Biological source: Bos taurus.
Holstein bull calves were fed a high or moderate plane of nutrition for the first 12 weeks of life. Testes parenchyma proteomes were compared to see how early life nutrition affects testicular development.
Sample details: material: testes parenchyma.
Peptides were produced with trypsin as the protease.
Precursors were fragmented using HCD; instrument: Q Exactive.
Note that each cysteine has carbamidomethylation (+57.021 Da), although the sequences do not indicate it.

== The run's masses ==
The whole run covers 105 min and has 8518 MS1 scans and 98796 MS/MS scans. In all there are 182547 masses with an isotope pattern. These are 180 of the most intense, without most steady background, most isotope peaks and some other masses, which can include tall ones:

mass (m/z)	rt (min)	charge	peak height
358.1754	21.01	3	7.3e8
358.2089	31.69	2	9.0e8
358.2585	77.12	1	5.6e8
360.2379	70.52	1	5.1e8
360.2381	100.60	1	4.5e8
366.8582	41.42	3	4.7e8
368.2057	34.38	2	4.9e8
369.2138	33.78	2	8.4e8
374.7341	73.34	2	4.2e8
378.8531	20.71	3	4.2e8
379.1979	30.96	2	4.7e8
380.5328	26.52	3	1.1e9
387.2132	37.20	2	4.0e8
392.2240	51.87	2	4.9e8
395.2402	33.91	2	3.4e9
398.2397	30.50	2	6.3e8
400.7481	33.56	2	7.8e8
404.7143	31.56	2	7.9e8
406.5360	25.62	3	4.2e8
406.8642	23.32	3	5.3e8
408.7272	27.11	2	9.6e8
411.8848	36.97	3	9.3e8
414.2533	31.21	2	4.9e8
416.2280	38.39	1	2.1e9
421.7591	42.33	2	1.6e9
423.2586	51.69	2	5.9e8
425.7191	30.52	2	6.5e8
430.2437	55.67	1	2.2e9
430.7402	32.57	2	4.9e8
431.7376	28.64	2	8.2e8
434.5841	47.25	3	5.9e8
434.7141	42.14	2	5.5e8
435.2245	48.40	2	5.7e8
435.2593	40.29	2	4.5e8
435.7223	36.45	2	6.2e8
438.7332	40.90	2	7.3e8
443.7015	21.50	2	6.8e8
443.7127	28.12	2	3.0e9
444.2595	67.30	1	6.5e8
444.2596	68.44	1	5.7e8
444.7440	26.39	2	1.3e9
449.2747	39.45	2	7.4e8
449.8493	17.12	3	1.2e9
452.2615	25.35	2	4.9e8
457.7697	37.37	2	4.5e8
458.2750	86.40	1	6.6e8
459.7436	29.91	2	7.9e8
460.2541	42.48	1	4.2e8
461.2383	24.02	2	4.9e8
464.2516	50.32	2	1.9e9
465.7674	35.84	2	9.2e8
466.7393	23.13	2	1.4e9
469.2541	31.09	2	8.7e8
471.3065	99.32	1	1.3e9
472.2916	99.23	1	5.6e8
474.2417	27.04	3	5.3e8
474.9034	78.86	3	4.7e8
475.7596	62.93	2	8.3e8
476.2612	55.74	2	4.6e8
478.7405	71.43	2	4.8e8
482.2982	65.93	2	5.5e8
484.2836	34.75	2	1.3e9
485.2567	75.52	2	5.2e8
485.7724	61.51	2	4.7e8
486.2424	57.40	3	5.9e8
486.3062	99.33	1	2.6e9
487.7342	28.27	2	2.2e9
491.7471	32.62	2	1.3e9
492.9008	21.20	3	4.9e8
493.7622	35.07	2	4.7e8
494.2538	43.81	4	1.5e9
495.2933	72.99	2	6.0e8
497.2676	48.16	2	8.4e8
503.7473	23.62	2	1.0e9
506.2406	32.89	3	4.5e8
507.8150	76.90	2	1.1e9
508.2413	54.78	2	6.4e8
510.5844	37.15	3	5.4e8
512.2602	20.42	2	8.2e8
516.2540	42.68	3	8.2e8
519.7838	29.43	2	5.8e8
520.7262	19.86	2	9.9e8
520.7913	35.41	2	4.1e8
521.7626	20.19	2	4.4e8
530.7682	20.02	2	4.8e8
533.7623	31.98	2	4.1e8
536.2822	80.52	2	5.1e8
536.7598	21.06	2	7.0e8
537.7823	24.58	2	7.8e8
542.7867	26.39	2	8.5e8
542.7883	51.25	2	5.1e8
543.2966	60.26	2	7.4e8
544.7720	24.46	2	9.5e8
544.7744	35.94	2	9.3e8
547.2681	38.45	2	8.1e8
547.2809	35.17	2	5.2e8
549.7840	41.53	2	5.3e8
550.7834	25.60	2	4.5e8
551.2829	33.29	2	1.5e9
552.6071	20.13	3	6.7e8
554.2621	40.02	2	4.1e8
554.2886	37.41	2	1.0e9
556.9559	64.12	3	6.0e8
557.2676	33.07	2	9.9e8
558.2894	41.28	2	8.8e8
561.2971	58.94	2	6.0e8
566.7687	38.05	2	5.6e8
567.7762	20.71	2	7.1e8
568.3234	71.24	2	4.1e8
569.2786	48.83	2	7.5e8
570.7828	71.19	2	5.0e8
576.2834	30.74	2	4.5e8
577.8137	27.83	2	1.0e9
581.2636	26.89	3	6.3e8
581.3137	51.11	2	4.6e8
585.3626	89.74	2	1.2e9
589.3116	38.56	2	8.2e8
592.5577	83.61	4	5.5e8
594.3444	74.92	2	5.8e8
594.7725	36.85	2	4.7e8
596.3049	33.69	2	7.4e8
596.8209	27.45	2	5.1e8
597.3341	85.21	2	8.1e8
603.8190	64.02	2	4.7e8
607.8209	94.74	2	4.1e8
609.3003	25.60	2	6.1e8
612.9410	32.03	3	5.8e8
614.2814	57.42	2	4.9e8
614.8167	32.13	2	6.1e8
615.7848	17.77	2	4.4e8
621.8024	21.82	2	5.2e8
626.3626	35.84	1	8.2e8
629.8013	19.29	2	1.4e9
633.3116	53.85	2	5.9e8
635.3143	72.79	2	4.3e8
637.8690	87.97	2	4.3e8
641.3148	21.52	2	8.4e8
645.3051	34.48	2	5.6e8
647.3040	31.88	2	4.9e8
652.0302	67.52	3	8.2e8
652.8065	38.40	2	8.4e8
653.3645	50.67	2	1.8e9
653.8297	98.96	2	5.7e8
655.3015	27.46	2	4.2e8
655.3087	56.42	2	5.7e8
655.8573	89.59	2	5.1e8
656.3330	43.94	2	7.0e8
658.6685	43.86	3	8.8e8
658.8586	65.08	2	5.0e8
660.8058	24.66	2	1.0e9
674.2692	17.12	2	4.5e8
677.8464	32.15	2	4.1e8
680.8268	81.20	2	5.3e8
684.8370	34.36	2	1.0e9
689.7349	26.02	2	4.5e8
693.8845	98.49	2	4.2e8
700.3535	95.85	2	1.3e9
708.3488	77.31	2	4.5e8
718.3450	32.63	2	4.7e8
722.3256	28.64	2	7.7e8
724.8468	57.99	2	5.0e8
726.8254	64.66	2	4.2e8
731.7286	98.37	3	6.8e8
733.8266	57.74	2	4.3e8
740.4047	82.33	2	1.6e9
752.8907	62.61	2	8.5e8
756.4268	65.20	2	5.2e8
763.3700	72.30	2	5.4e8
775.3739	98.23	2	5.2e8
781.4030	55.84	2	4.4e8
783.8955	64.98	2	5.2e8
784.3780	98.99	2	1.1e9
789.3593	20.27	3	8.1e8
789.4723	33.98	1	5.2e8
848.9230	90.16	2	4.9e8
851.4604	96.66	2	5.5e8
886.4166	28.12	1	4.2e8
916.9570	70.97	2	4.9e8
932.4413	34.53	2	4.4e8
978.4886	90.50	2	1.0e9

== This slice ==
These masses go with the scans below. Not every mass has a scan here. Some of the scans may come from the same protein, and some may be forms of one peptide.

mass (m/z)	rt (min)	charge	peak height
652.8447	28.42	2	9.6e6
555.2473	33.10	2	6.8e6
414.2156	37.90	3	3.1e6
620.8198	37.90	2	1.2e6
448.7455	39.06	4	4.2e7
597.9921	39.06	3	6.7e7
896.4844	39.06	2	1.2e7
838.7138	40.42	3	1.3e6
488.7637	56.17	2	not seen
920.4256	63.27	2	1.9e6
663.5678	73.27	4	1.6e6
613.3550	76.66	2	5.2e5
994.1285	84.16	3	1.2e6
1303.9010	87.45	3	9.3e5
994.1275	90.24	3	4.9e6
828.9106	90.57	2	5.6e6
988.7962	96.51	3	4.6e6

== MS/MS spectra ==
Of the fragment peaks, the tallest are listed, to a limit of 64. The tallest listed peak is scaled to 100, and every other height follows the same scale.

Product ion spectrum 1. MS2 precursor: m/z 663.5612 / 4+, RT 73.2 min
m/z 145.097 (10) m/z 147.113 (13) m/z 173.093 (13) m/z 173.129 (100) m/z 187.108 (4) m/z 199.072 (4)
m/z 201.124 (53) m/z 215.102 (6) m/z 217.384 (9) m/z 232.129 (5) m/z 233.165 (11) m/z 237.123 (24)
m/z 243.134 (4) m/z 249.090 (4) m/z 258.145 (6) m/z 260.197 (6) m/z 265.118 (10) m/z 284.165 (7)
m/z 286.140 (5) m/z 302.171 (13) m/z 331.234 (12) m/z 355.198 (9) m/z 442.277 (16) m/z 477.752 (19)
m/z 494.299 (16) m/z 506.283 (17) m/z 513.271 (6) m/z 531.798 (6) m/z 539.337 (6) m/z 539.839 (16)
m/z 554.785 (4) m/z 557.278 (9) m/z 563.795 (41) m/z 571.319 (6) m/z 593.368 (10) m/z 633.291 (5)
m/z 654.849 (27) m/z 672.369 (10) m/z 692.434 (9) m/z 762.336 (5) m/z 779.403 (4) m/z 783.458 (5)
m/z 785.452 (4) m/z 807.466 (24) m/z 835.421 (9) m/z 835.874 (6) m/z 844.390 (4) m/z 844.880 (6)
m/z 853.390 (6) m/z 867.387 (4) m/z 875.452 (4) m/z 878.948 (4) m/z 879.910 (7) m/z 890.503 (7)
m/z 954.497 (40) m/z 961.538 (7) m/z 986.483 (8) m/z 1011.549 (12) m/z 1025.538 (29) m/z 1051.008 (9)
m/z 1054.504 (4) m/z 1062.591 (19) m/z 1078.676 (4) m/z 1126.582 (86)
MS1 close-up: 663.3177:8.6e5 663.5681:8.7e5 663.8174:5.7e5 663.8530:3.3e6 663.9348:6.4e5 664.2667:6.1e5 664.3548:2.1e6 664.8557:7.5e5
Proposed peptide: DGITYEDTAQSYGHDTIGMVVIHK selected as M+1
P(correct): 25%
Could also be: DGITYEDTAQ(+0.98)SYGHDTIGMVVIHK (20%)
Assigned peaks (first sequence):
147.113	y1
258.145	a3
286.140	b3
783.458	y7
986.483	y18(2+)
1051.008	y19(2+)

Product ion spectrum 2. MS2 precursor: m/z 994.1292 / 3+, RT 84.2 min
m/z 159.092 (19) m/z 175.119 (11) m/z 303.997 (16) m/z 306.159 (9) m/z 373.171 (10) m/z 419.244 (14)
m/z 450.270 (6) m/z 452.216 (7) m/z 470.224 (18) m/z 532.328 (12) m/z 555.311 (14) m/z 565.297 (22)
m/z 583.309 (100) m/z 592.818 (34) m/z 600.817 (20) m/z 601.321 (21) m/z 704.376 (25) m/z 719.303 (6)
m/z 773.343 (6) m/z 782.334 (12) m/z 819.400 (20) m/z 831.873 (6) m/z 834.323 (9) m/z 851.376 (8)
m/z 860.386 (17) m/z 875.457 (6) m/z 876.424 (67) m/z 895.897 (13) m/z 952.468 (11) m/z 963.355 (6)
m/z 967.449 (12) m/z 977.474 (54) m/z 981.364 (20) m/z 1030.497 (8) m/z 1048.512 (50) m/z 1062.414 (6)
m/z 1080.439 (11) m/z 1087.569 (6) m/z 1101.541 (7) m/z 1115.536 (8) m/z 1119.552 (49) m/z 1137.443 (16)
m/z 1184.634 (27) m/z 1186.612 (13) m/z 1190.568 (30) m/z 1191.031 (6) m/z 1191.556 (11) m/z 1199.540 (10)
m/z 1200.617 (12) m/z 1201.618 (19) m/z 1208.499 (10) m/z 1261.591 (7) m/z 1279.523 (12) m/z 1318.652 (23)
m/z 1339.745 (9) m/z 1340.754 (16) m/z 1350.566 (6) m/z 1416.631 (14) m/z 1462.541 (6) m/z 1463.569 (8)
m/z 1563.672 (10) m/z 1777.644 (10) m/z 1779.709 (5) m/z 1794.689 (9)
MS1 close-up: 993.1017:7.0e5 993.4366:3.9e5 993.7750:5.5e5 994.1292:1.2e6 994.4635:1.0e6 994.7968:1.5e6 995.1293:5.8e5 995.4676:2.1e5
Proposed peptide: IGDSPIPGSGAYADDM(+15.99)VGAAAATGDGDILMR
P(correct): 99%
Could also be: none found
Assigned peaks:
175.119	y1
306.159	y2
373.171	b4
419.244	y3
452.216	b5-H2O
470.224	b5
532.328	y4
555.311	a6
565.297	b6-H2O
583.309	b6
704.376	y6
819.400	y7
831.873	y17-NH3(2+)
876.424	y8
952.468	b11
977.474	y9
1030.497	y10-H2O
1048.512	y10
1101.541	y11-H2O
1115.536	b12
1119.552	y11
1191.031	y25-NH3(2+)
1199.540	y25(2+)
1318.652	y14
1416.631	b15
1563.672	b16

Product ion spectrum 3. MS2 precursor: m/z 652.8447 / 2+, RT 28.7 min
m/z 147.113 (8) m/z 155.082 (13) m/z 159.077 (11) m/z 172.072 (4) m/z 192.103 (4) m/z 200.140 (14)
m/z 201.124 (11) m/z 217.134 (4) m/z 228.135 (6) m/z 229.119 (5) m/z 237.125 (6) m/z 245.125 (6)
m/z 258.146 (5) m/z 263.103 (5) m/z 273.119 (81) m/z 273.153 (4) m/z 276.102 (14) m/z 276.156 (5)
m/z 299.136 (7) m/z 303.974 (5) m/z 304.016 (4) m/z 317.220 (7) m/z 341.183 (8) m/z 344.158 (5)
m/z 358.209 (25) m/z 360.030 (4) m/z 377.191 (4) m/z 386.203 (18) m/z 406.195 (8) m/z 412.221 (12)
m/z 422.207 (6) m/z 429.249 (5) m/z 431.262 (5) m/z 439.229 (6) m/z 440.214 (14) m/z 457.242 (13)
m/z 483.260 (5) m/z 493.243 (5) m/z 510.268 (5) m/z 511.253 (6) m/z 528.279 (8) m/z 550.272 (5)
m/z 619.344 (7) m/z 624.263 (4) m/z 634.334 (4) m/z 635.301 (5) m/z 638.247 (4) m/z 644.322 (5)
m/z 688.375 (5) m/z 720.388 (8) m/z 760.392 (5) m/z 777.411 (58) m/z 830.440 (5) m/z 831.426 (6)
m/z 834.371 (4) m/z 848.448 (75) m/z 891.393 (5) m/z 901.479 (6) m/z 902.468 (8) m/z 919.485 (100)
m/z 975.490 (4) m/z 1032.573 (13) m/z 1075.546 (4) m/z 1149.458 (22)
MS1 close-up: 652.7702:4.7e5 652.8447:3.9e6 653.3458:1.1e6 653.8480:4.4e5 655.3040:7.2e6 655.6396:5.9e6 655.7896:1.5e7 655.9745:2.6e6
Proposed peptide: TGNIAAGTSTNGIK
P(correct): 99%
Could also be: none found
Assigned peaks:
147.113	y1
159.077	b2
172.072	internal GN
200.140	internal NI-CO
228.135	internal NI
245.125	a3
273.119	b3
317.220	y3
358.209	a4
386.203	b4
429.249	a5
431.262	y4
439.229	b5-H2O
440.214	b5-NH3
457.242	b5
510.268	b6-H2O
511.253	b6-NH3
528.279	b6
619.344	y6
720.388	y7
760.392	y8-NH3
777.411	y8
830.440	y9-H2O
831.426	y9-NH3
848.448	y9
901.479	y10-H2O
902.468	y10-NH3
919.485	y10
1032.573	y11

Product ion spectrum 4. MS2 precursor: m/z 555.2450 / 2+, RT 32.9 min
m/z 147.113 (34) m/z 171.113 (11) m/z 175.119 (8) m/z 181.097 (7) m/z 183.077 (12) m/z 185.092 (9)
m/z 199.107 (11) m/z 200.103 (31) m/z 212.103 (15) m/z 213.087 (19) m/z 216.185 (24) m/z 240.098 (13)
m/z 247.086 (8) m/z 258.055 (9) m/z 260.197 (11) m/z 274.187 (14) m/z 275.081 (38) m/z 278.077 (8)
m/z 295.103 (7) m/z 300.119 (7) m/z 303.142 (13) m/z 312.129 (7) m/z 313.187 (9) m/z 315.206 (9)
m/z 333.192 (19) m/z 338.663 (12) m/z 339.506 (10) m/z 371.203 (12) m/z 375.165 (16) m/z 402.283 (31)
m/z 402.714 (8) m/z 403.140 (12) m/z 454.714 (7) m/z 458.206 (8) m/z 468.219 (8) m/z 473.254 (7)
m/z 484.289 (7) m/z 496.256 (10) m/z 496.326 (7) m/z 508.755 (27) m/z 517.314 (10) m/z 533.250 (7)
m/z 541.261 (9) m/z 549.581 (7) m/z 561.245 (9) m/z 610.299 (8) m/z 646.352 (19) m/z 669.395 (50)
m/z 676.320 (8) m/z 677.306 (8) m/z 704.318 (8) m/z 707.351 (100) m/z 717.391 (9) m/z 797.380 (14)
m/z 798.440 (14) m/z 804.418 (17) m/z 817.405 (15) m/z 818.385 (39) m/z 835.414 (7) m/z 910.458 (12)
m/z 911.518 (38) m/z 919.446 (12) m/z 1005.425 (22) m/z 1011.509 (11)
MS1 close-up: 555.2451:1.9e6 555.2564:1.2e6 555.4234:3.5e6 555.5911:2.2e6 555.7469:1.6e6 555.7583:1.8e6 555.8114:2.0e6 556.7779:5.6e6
Proposed peptide: NCQPNYWK
P(correct): 99%
Could also be: none found
Assigned peaks:
147.113	y1
247.086	a2
258.055	b2-NH3
275.081	b2
333.192	y2
375.165	internal PNY
403.140	b3
496.256	y3
561.245	internal PNYW
610.299	y4
707.351	y5
818.385	y6-NH3
835.414	y6
Apparently also in the isolation window: AQLEPVASPAK/2 at m/z 555.81, with b2 200.103, b3 313.187, y7 669.395, y8 798.440, y9 911.518

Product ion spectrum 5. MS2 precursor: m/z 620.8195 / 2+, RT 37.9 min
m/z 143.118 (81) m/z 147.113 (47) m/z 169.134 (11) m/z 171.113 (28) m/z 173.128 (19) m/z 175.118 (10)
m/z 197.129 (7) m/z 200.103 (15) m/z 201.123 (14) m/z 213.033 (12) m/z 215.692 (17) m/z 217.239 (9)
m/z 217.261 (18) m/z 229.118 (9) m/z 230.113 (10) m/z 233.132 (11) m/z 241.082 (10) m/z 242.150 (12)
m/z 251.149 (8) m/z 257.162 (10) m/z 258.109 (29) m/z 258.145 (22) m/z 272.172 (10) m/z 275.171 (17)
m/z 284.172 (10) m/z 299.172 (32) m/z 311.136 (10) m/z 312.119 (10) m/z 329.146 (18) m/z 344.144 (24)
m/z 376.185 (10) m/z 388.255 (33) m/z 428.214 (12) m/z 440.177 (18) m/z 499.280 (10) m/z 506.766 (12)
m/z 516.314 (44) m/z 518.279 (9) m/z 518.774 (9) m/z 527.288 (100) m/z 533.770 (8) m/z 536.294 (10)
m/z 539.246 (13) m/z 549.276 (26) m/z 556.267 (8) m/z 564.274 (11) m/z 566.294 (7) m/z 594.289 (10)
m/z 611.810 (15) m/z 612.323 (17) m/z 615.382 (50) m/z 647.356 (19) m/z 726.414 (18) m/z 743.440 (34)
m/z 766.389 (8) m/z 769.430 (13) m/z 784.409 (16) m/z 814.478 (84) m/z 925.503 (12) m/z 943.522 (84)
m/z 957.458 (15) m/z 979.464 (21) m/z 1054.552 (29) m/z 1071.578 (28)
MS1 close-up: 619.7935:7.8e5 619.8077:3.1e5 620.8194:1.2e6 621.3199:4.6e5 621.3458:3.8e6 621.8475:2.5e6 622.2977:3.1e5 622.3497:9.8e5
Proposed peptide: LDDLHSLYHK
P(correct): 99%
Could also be: none found
Assigned peaks:
147.113	y1
201.123	a2
229.118	b2
284.172	y2
344.144	b3
506.766	y8(2+)
564.274	y9(2+)
566.294	a5
594.289	b5
611.810	prec-H2O(2+)
647.356	y5
766.389	y6-H2O
784.409	y6
957.458	b8

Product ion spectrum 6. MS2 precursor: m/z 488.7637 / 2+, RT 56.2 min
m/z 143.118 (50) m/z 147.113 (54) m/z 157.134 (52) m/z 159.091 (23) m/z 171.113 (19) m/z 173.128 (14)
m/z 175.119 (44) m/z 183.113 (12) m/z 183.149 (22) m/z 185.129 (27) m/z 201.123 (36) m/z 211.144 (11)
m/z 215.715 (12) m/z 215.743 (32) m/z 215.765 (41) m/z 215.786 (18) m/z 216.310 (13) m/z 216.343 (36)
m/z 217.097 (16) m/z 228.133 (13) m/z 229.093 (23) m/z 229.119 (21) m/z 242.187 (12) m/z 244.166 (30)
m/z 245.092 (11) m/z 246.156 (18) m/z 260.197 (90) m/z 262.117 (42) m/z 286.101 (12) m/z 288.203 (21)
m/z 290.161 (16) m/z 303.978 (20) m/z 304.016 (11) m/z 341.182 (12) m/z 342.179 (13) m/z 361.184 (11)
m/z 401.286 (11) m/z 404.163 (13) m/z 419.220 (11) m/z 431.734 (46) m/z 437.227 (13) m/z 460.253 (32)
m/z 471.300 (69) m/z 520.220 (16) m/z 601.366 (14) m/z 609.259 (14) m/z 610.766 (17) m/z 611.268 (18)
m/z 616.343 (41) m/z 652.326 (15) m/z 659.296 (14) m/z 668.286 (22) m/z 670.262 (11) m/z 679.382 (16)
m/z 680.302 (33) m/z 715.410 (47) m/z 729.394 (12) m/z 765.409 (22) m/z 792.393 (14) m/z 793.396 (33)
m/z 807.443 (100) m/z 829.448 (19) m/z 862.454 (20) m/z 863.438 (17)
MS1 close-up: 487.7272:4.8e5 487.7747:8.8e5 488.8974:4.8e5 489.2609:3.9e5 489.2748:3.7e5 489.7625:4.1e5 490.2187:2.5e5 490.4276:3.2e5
Proposed peptide: FNVQELAR
P(correct): 90%
Could also be: none found
Assigned peaks:
175.119	y1
245.092	b2-NH3
246.156	y2
262.117	b2
361.184	b3
616.343	y5
715.410	y6
829.448	y7

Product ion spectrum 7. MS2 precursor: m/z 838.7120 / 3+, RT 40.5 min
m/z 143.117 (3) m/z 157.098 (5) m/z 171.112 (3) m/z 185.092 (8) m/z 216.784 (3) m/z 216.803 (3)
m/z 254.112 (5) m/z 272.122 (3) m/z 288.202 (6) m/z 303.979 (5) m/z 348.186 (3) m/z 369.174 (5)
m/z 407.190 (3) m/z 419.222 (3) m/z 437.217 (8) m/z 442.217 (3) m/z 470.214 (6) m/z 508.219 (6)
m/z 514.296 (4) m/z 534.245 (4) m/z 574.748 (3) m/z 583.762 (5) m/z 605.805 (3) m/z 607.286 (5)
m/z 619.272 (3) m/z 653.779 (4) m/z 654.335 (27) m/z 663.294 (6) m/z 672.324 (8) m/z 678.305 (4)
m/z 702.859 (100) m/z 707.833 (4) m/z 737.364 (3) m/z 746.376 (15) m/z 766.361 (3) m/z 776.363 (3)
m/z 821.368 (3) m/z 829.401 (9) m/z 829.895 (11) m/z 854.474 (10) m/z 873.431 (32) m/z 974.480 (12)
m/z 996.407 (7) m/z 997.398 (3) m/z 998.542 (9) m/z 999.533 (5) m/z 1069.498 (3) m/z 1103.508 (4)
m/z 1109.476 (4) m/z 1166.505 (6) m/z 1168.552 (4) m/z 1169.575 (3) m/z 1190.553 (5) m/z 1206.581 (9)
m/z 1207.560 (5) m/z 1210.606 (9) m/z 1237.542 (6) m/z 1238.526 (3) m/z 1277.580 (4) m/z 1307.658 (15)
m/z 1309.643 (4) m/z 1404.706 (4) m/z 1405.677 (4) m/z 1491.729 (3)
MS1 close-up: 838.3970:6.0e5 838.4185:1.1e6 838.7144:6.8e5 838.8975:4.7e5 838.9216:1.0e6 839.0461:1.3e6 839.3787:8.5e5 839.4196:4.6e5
Proposed peptide: AVTDGHENGDLGASSETPLEDNASK
P(correct): 99%
Could also be: none found
Assigned peaks:
143.117	a2
171.112	b2
369.174	b4-H2O
419.222	y4
437.217	y8(2+)
534.245	y5
574.748	b12-H2O(2+)
583.762	b12(2+)
619.272	b13(2+)
653.779	b14-H2O(2+)
663.294	y6
776.363	y7
821.368	b17(2+)
873.431	y8
974.480	y9
996.407	b10
1103.508	y10
1109.476	b11
1166.505	b12
1190.553	y11
1237.542	b13
1277.580	y12
Apparently also in the isolation window: SPSPPPDGSPAATPEIR/2 at m/z 838.42, with b2 185.092, b3 272.122, y2 288.202, y4 514.296, b7 678.305, y8 854.474, y12 1210.606, y13 1307.658, y14 1404.706

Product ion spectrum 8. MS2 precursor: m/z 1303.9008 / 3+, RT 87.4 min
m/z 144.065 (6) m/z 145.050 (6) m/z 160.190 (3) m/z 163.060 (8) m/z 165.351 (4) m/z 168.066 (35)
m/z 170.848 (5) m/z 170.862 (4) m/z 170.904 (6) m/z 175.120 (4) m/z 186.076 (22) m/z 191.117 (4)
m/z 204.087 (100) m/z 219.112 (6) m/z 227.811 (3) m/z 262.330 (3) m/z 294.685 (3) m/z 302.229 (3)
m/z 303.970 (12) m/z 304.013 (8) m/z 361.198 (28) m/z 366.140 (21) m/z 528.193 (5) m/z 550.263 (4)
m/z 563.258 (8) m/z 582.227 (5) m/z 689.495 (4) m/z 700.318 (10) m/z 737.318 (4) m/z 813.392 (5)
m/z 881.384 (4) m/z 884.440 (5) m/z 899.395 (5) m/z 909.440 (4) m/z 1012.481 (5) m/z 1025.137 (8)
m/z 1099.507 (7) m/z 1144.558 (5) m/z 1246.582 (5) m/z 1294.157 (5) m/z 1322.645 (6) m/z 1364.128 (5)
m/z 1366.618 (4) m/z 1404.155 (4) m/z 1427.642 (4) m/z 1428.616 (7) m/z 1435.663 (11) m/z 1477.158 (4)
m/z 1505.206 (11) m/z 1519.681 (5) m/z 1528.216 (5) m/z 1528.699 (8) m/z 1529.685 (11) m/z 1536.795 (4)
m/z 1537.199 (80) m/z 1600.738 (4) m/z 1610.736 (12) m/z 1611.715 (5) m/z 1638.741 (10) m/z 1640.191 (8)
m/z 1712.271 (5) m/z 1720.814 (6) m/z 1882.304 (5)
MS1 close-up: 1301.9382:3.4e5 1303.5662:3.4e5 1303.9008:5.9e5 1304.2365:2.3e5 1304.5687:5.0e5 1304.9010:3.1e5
Proposed peptide: FAESM(+15.99)GFINEDLSTNVSQALHSDWR, glycosylated (about 1038 Da of glycan, composition uncertain), taking the precursor as the M+1 isotope peak
P(correct): 90%
Could also be: none found
Assigned peaks:
144.065	ox HexNAc fragment
168.066	ox HexNAc-2H2O
175.120	y1
186.076	ox HexNAc-H2O
191.117	a2
204.087	ox HexNAc
219.112	b2
361.198	y2
366.140	ox HexHexNAc
528.193	ox Hex2HexNAc
550.263	y9(2+)
563.258	y4
582.227	b5
700.318	y5
813.392	y6
881.384	b8-H2O
884.440	y7
899.395	b8
1012.481	y8
1025.137	Y1(3+)
1099.507	y9
1435.663	Y0(2+)
1537.199	Y1(2+)
1638.741	Y2(2+)

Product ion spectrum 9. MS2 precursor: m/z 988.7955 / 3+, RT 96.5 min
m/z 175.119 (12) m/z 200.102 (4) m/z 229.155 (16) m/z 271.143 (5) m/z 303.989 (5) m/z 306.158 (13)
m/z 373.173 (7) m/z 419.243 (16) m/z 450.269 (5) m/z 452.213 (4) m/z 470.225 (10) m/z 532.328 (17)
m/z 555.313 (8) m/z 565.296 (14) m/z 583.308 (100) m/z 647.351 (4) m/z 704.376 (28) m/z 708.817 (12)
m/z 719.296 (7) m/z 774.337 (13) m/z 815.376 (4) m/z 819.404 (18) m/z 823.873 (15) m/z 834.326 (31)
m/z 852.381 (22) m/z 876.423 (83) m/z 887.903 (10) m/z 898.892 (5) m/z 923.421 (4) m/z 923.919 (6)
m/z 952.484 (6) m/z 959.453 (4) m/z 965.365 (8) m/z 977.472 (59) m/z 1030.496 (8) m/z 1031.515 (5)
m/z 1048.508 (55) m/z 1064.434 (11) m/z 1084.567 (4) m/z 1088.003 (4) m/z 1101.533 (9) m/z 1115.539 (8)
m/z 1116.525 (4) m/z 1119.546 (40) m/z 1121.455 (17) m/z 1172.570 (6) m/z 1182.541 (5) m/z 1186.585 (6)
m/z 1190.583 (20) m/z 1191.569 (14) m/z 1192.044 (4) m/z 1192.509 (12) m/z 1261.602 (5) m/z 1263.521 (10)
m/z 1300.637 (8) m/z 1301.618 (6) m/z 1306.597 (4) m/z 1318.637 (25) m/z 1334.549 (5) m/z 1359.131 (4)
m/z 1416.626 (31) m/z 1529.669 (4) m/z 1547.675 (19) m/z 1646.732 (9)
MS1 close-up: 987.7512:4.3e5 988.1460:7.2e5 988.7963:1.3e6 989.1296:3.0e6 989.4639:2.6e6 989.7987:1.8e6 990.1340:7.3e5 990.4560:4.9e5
Relative to scan 2, the neutral mass is about 16.00 Da lighter. Shared peaks include scan 2's y4, y6, y7, y8, y9, y10, y11 and y14. Moved by the same mass: that scan's b16 to 1547.675.
Proposed peptide: IGDSPIPGSGAYADDMVGAAAATGDGDILMR
P(correct): 99%
Could also be: none found
Assigned peaks:
175.119	y1
200.102	internal GAA
306.158	y2
373.173	b4
419.243	y3
452.213	b5-H2O
470.225	b5
532.328	y4
555.313	a6
565.296	b6-H2O
583.308	b6
647.351	y5
704.376	y6
819.404	y7
823.873	y17-NH3(2+)
876.423	y8
952.484	b11
959.453	y9-H2O
977.472	y9
1030.496	y10-H2O
1048.508	y10
1101.533	y11-H2O
1115.539	b12
1119.546	y11
1172.570	y12-H2O
1182.541	y25-H2O(2+)
1186.585	b13
1190.583	y12
1300.637	y14-H2O
1318.637	y14
1416.626	b15
1529.669	b16-H2O
1547.675	b16
1646.732	b17

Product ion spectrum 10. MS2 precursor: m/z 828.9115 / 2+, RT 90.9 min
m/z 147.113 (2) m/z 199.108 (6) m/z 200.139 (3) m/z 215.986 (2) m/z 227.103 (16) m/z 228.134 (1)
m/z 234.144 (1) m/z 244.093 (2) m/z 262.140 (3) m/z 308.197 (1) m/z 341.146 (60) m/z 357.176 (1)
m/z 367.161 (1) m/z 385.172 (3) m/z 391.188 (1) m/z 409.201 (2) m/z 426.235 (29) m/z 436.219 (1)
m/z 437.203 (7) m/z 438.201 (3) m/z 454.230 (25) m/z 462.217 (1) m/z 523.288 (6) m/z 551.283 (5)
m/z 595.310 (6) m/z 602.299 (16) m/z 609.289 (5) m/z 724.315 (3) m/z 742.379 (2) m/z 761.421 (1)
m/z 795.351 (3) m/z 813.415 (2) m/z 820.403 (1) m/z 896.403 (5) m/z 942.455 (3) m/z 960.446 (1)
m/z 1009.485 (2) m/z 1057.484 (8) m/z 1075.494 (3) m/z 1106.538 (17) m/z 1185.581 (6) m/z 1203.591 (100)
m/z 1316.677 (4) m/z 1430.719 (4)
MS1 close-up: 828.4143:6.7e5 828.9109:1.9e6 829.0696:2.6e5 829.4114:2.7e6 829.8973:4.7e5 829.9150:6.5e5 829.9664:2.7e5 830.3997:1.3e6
Proposed peptide: EPQVPEEEKSISER
P(correct): 75%
Could also be: none found
Assigned peaks:
199.108	a2
200.139	internal QV-CO
227.103	b2
228.134	internal QV
426.235	a4
436.219	b4-H2O
437.203	b4-NH3
454.230	b4
523.288	a5
551.283	b5
602.299	y10(2+)
820.403	prec-NH3(2+)
1106.538	y9
1185.581	y10-H2O
1203.591	y10
1430.719	y12

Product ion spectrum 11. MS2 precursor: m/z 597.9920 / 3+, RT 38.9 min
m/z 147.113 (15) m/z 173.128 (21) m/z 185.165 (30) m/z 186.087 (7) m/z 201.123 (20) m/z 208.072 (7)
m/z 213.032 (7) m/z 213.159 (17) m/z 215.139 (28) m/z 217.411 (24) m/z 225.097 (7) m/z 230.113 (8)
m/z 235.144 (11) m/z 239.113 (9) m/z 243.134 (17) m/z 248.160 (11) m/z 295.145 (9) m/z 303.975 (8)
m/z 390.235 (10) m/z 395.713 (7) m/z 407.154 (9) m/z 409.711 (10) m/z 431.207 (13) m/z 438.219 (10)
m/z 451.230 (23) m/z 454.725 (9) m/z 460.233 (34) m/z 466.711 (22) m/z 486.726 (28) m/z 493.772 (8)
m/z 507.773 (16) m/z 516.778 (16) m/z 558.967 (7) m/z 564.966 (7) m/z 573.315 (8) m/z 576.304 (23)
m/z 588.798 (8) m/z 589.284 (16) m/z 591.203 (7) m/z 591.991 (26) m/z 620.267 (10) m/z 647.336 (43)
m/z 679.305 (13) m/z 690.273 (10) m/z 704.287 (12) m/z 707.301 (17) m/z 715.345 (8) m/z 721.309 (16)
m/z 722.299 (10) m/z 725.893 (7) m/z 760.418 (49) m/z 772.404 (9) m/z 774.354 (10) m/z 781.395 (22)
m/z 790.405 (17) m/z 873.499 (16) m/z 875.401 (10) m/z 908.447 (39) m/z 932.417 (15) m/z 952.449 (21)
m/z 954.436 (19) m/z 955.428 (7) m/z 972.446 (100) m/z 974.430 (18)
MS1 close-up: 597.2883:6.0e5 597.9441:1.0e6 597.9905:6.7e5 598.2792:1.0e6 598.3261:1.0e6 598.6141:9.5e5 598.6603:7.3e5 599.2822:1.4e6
Proposed peptide: VLEHTTHTLLAGEAATK
P(correct): 99%
Could also be: none found
Assigned peaks:
147.113	y1
185.165	a2
213.159	b2
248.160	y2
390.235	y4
409.711	b7(2+)
451.230	b8-H2O(2+)
460.233	b8(2+)
507.773	b9-H2O(2+)
516.778	b9(2+)
564.966	y16(3+)
573.315	b10(2+)
576.304	y6
591.991	prec-H2O(3+)
647.336	y7
725.893	y14(2+)
760.418	y8
781.395	y15-H2O(2+)
790.405	y15(2+)
873.499	y9

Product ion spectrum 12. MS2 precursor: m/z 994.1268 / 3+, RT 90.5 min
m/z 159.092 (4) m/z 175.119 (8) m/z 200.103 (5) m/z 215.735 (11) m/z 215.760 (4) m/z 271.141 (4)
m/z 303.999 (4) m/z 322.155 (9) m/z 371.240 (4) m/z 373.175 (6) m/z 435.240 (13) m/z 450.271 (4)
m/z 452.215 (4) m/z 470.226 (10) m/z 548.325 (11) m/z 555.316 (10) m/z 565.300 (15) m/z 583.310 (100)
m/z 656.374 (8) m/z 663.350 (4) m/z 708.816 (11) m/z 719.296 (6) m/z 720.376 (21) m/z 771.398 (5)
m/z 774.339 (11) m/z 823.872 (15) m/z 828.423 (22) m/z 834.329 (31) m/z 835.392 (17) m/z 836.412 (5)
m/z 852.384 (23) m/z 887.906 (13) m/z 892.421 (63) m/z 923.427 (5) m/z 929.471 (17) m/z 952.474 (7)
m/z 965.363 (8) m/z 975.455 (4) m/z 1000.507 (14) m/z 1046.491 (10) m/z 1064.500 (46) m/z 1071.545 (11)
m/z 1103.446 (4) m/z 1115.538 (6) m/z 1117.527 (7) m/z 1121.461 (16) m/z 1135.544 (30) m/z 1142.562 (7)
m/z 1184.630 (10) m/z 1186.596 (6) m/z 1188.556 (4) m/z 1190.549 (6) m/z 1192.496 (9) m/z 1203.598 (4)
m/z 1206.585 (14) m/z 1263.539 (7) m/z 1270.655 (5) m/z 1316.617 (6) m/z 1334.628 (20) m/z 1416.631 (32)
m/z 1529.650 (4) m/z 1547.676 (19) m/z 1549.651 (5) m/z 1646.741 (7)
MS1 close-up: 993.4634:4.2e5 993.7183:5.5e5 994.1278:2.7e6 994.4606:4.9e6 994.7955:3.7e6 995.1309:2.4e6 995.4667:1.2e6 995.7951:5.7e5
Same precursor as scan 2, but 6 min later. A modification may sit on another residue here, which would move the fragments between the two sites. Recurring here: scan 2's b4, b5, b6, b11, b12, b15 and y1.
Proposed peptide: IGDSPIPGSGAYADDMVGAAAATGDGDILM(+15.99)R
P(correct): 99%
Could also be: none found
Assigned peaks:
175.119	y1
200.103	internal GAA
271.141	internal GAAA
322.155	y2
371.240	y3-CH4SO
373.175	b4
435.240	y3
452.215	b5-H2O
470.226	b5
548.325	y4
555.316	a6
565.300	b6-H2O
583.310	b6
656.374	y6-CH4SO
663.350	y5
720.376	y6
771.398	y7-CH4SO
828.423	y8-CH4SO
835.392	y7
892.421	y8
929.471	y9-CH4SO
952.474	b11
975.455	y9-H2O
1000.507	y10-CH4SO
1046.491	y10-H2O
1064.500	y10
1071.545	y11-CH4SO
1115.538	b12
1117.527	y11-H2O
1135.544	y11
1206.585	y12
1316.617	y14-H2O
1334.628	y14
1416.631	b15
1529.650	b16-H2O
1547.676	b16
1646.741	b17

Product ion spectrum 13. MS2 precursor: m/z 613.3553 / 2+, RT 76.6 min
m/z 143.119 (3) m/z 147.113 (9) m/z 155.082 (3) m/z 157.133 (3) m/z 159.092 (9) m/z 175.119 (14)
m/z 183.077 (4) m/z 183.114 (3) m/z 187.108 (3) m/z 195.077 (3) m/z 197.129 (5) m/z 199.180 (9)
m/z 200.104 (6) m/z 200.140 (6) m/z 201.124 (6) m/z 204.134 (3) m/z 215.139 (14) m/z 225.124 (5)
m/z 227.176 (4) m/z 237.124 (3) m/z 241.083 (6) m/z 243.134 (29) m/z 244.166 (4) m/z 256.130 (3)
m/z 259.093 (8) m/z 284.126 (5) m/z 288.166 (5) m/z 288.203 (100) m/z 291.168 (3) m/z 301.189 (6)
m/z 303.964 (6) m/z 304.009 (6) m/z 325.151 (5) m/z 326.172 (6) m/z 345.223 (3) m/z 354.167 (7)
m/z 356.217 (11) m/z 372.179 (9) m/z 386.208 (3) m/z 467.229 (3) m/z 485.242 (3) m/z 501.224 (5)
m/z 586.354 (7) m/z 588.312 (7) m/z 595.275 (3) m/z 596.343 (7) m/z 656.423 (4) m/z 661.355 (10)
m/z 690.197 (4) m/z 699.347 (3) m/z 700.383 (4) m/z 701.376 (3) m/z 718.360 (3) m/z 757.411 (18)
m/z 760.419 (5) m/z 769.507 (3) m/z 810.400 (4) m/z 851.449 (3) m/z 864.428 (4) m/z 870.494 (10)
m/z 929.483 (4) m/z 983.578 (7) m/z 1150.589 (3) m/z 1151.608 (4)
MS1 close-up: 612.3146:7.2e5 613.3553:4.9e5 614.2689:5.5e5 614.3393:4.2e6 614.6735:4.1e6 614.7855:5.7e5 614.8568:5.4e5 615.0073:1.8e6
Proposed peptide: LELLGPEVEVK
P(correct): 99%
Could also be: none found
Assigned peaks:
147.113	y1
215.139	a2
225.124	b2-H2O
243.134	b2
284.126	internal GPE
326.172	internal PEV
356.217	b3
700.383	y6
757.411	y7
870.494	y8
983.578	y9

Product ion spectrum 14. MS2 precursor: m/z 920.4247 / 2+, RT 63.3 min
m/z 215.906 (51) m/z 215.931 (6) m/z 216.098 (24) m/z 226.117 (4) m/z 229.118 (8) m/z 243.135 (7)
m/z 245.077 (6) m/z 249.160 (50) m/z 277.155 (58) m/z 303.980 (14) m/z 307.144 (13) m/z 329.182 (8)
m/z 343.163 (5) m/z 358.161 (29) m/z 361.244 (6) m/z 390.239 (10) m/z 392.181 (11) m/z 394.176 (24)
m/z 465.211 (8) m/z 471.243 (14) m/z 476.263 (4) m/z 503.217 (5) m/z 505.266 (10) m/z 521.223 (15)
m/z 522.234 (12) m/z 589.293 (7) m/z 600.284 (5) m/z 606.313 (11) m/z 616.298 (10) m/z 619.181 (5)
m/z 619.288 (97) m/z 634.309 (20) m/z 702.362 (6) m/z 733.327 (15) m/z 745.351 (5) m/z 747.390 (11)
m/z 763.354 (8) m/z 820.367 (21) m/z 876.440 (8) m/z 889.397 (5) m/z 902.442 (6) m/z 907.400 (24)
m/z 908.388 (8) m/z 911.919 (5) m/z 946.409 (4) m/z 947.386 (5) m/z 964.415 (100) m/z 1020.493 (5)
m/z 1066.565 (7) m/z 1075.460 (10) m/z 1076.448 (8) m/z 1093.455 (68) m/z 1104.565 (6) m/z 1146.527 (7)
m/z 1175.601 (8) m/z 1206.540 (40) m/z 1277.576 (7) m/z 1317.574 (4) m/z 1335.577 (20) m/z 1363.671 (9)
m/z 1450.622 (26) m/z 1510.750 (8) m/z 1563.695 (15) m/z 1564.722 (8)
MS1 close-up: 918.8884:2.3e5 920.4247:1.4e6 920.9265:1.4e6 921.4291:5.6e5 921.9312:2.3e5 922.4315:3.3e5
Proposed peptide: LYLDELEGSSNPGASCK
P(correct): 99%
Could also be: none found
Assigned peaks:
216.098	internal GAS
226.117	internal PGA
229.118	internal LD
243.135	internal EL
245.077	internal DE
249.160	a2
277.155	b2
307.144	y2
358.161	internal LDE
390.239	b3
392.181	internal YLD
394.176	y3
465.211	y4
471.243	internal LDEL
505.266	b4
521.223	internal YLDE
522.234	y5
606.313	a5
616.298	b5-H2O
619.288	y6
634.309	b5
733.327	y7
747.390	b6
820.367	y8
876.440	b7
907.400	y9
911.919	prec-NH3(2+)
946.409	y10-H2O
947.386	y10-NH3
964.415	y10
1020.493	b9
1075.460	y11-H2O
1093.455	y11
1206.540	y12
1317.574	y13-H2O
1335.577	y13
1450.622	y14
1563.695	y15

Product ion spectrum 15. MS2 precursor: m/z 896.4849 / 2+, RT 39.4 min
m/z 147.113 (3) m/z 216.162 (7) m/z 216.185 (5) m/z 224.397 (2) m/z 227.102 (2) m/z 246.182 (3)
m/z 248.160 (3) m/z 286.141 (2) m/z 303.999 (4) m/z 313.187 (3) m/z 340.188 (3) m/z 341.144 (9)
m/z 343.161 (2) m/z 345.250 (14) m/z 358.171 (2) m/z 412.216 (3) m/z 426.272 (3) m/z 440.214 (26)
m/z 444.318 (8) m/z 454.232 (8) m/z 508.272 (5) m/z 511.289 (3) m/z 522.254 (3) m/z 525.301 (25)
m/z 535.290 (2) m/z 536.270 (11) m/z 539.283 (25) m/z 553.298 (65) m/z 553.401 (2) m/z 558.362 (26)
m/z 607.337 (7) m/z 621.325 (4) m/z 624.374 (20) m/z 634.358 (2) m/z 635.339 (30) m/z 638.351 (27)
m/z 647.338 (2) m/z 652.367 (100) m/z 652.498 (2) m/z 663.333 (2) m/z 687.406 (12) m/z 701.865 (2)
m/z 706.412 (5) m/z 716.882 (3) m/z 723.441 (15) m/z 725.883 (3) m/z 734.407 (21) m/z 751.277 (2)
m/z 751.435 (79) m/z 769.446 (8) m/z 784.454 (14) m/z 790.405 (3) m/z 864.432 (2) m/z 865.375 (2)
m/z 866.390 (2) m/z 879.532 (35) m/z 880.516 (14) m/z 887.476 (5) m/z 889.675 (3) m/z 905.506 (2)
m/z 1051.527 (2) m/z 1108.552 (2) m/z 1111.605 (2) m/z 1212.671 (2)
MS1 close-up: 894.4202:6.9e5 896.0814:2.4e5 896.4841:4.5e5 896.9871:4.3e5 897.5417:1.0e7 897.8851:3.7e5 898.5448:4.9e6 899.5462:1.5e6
Same neutral mass as scan 11, at another charge. The peaks in common include scan 11's y1, y2, y7, y14(2+) and y15(2+).
Proposed peptide: VLEHTTHTLLAGEAATK
P(correct): 90%
Could also be: none found
Assigned peaks:
147.113	y1
248.160	y2
647.338	y7
663.333	b6-H2O
701.865	b13(2+)
716.882	y14-H2O(2+)
725.883	y14(2+)
790.405	y15(2+)
887.476	prec-H2O(2+)
1111.605	y11
1212.671	y12

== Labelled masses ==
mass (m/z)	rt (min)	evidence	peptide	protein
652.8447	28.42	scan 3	TGNIAAGTSTNGIK	AGA
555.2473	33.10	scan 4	NCQPNYWK	AGA
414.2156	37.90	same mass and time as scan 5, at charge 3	LDDLHSLYHK	GOPC
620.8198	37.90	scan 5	LDDLHSLYHK	GOPC
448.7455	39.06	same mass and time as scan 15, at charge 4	VLEHTTHTLLAGEAATK	AGA
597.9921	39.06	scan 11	VLEHTTHTLLAGEAATK	AGA
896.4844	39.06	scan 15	VLEHTTHTLLAGEAATK	AGA
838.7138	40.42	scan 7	AVTDGHENGDLGASSETPLEDNASK	GOPC
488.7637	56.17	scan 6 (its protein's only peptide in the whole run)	FNVQELAR	N4BP2L1 (rests on one peptide)
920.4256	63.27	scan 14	LYLDELEGSSNPGASCK	GOPC
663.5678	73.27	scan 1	DGITYEDTAQSYGHDTIGMVVIHK selected as M+1 (only a guess)	AGA, if the peptide is right
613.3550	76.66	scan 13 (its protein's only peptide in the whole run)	LELLGPEVEVK	USHBP1 (rests on one peptide)
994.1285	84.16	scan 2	IGDSPIPGSGAYADDM(+15.99)VGAAAATGDGDILMR	AGA
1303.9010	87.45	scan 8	FAESM(+15.99)GFINEDLSTNVSQALHSDWR carrying about 1038 Da of N-glycan of unsettled composition, taking the precursor as the M+1 isotope peak	AGA
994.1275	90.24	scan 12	IGDSPIPGSGAYADDMVGAAAATGDGDILM(+15.99)R	AGA
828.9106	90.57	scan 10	EPQVPEEEKSISER (uncertain)	-
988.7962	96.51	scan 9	IGDSPIPGSGAYADDMVGAAAATGDGDILMR	AGA

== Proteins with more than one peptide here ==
- Scans 2, 3, 4, 8, 9, 11, 12 and 15: 5 peptides of N(4)-(Beta-N-acetylglucosaminyl)-L-asparaginase (AGA, F1MGY9). These scans cover residues 118-159, 162-169, 215-228 and 235-265 of its 346 residues. Scan 1 may belong here too.
- Scans 5, 7 and 14: 3 peptides of Golgi-associated PDZ and coiled-coil motif-containing protein (GOPC, E1BAX1). These scans cover residues 394-410 and 426-460 of its 463 residues.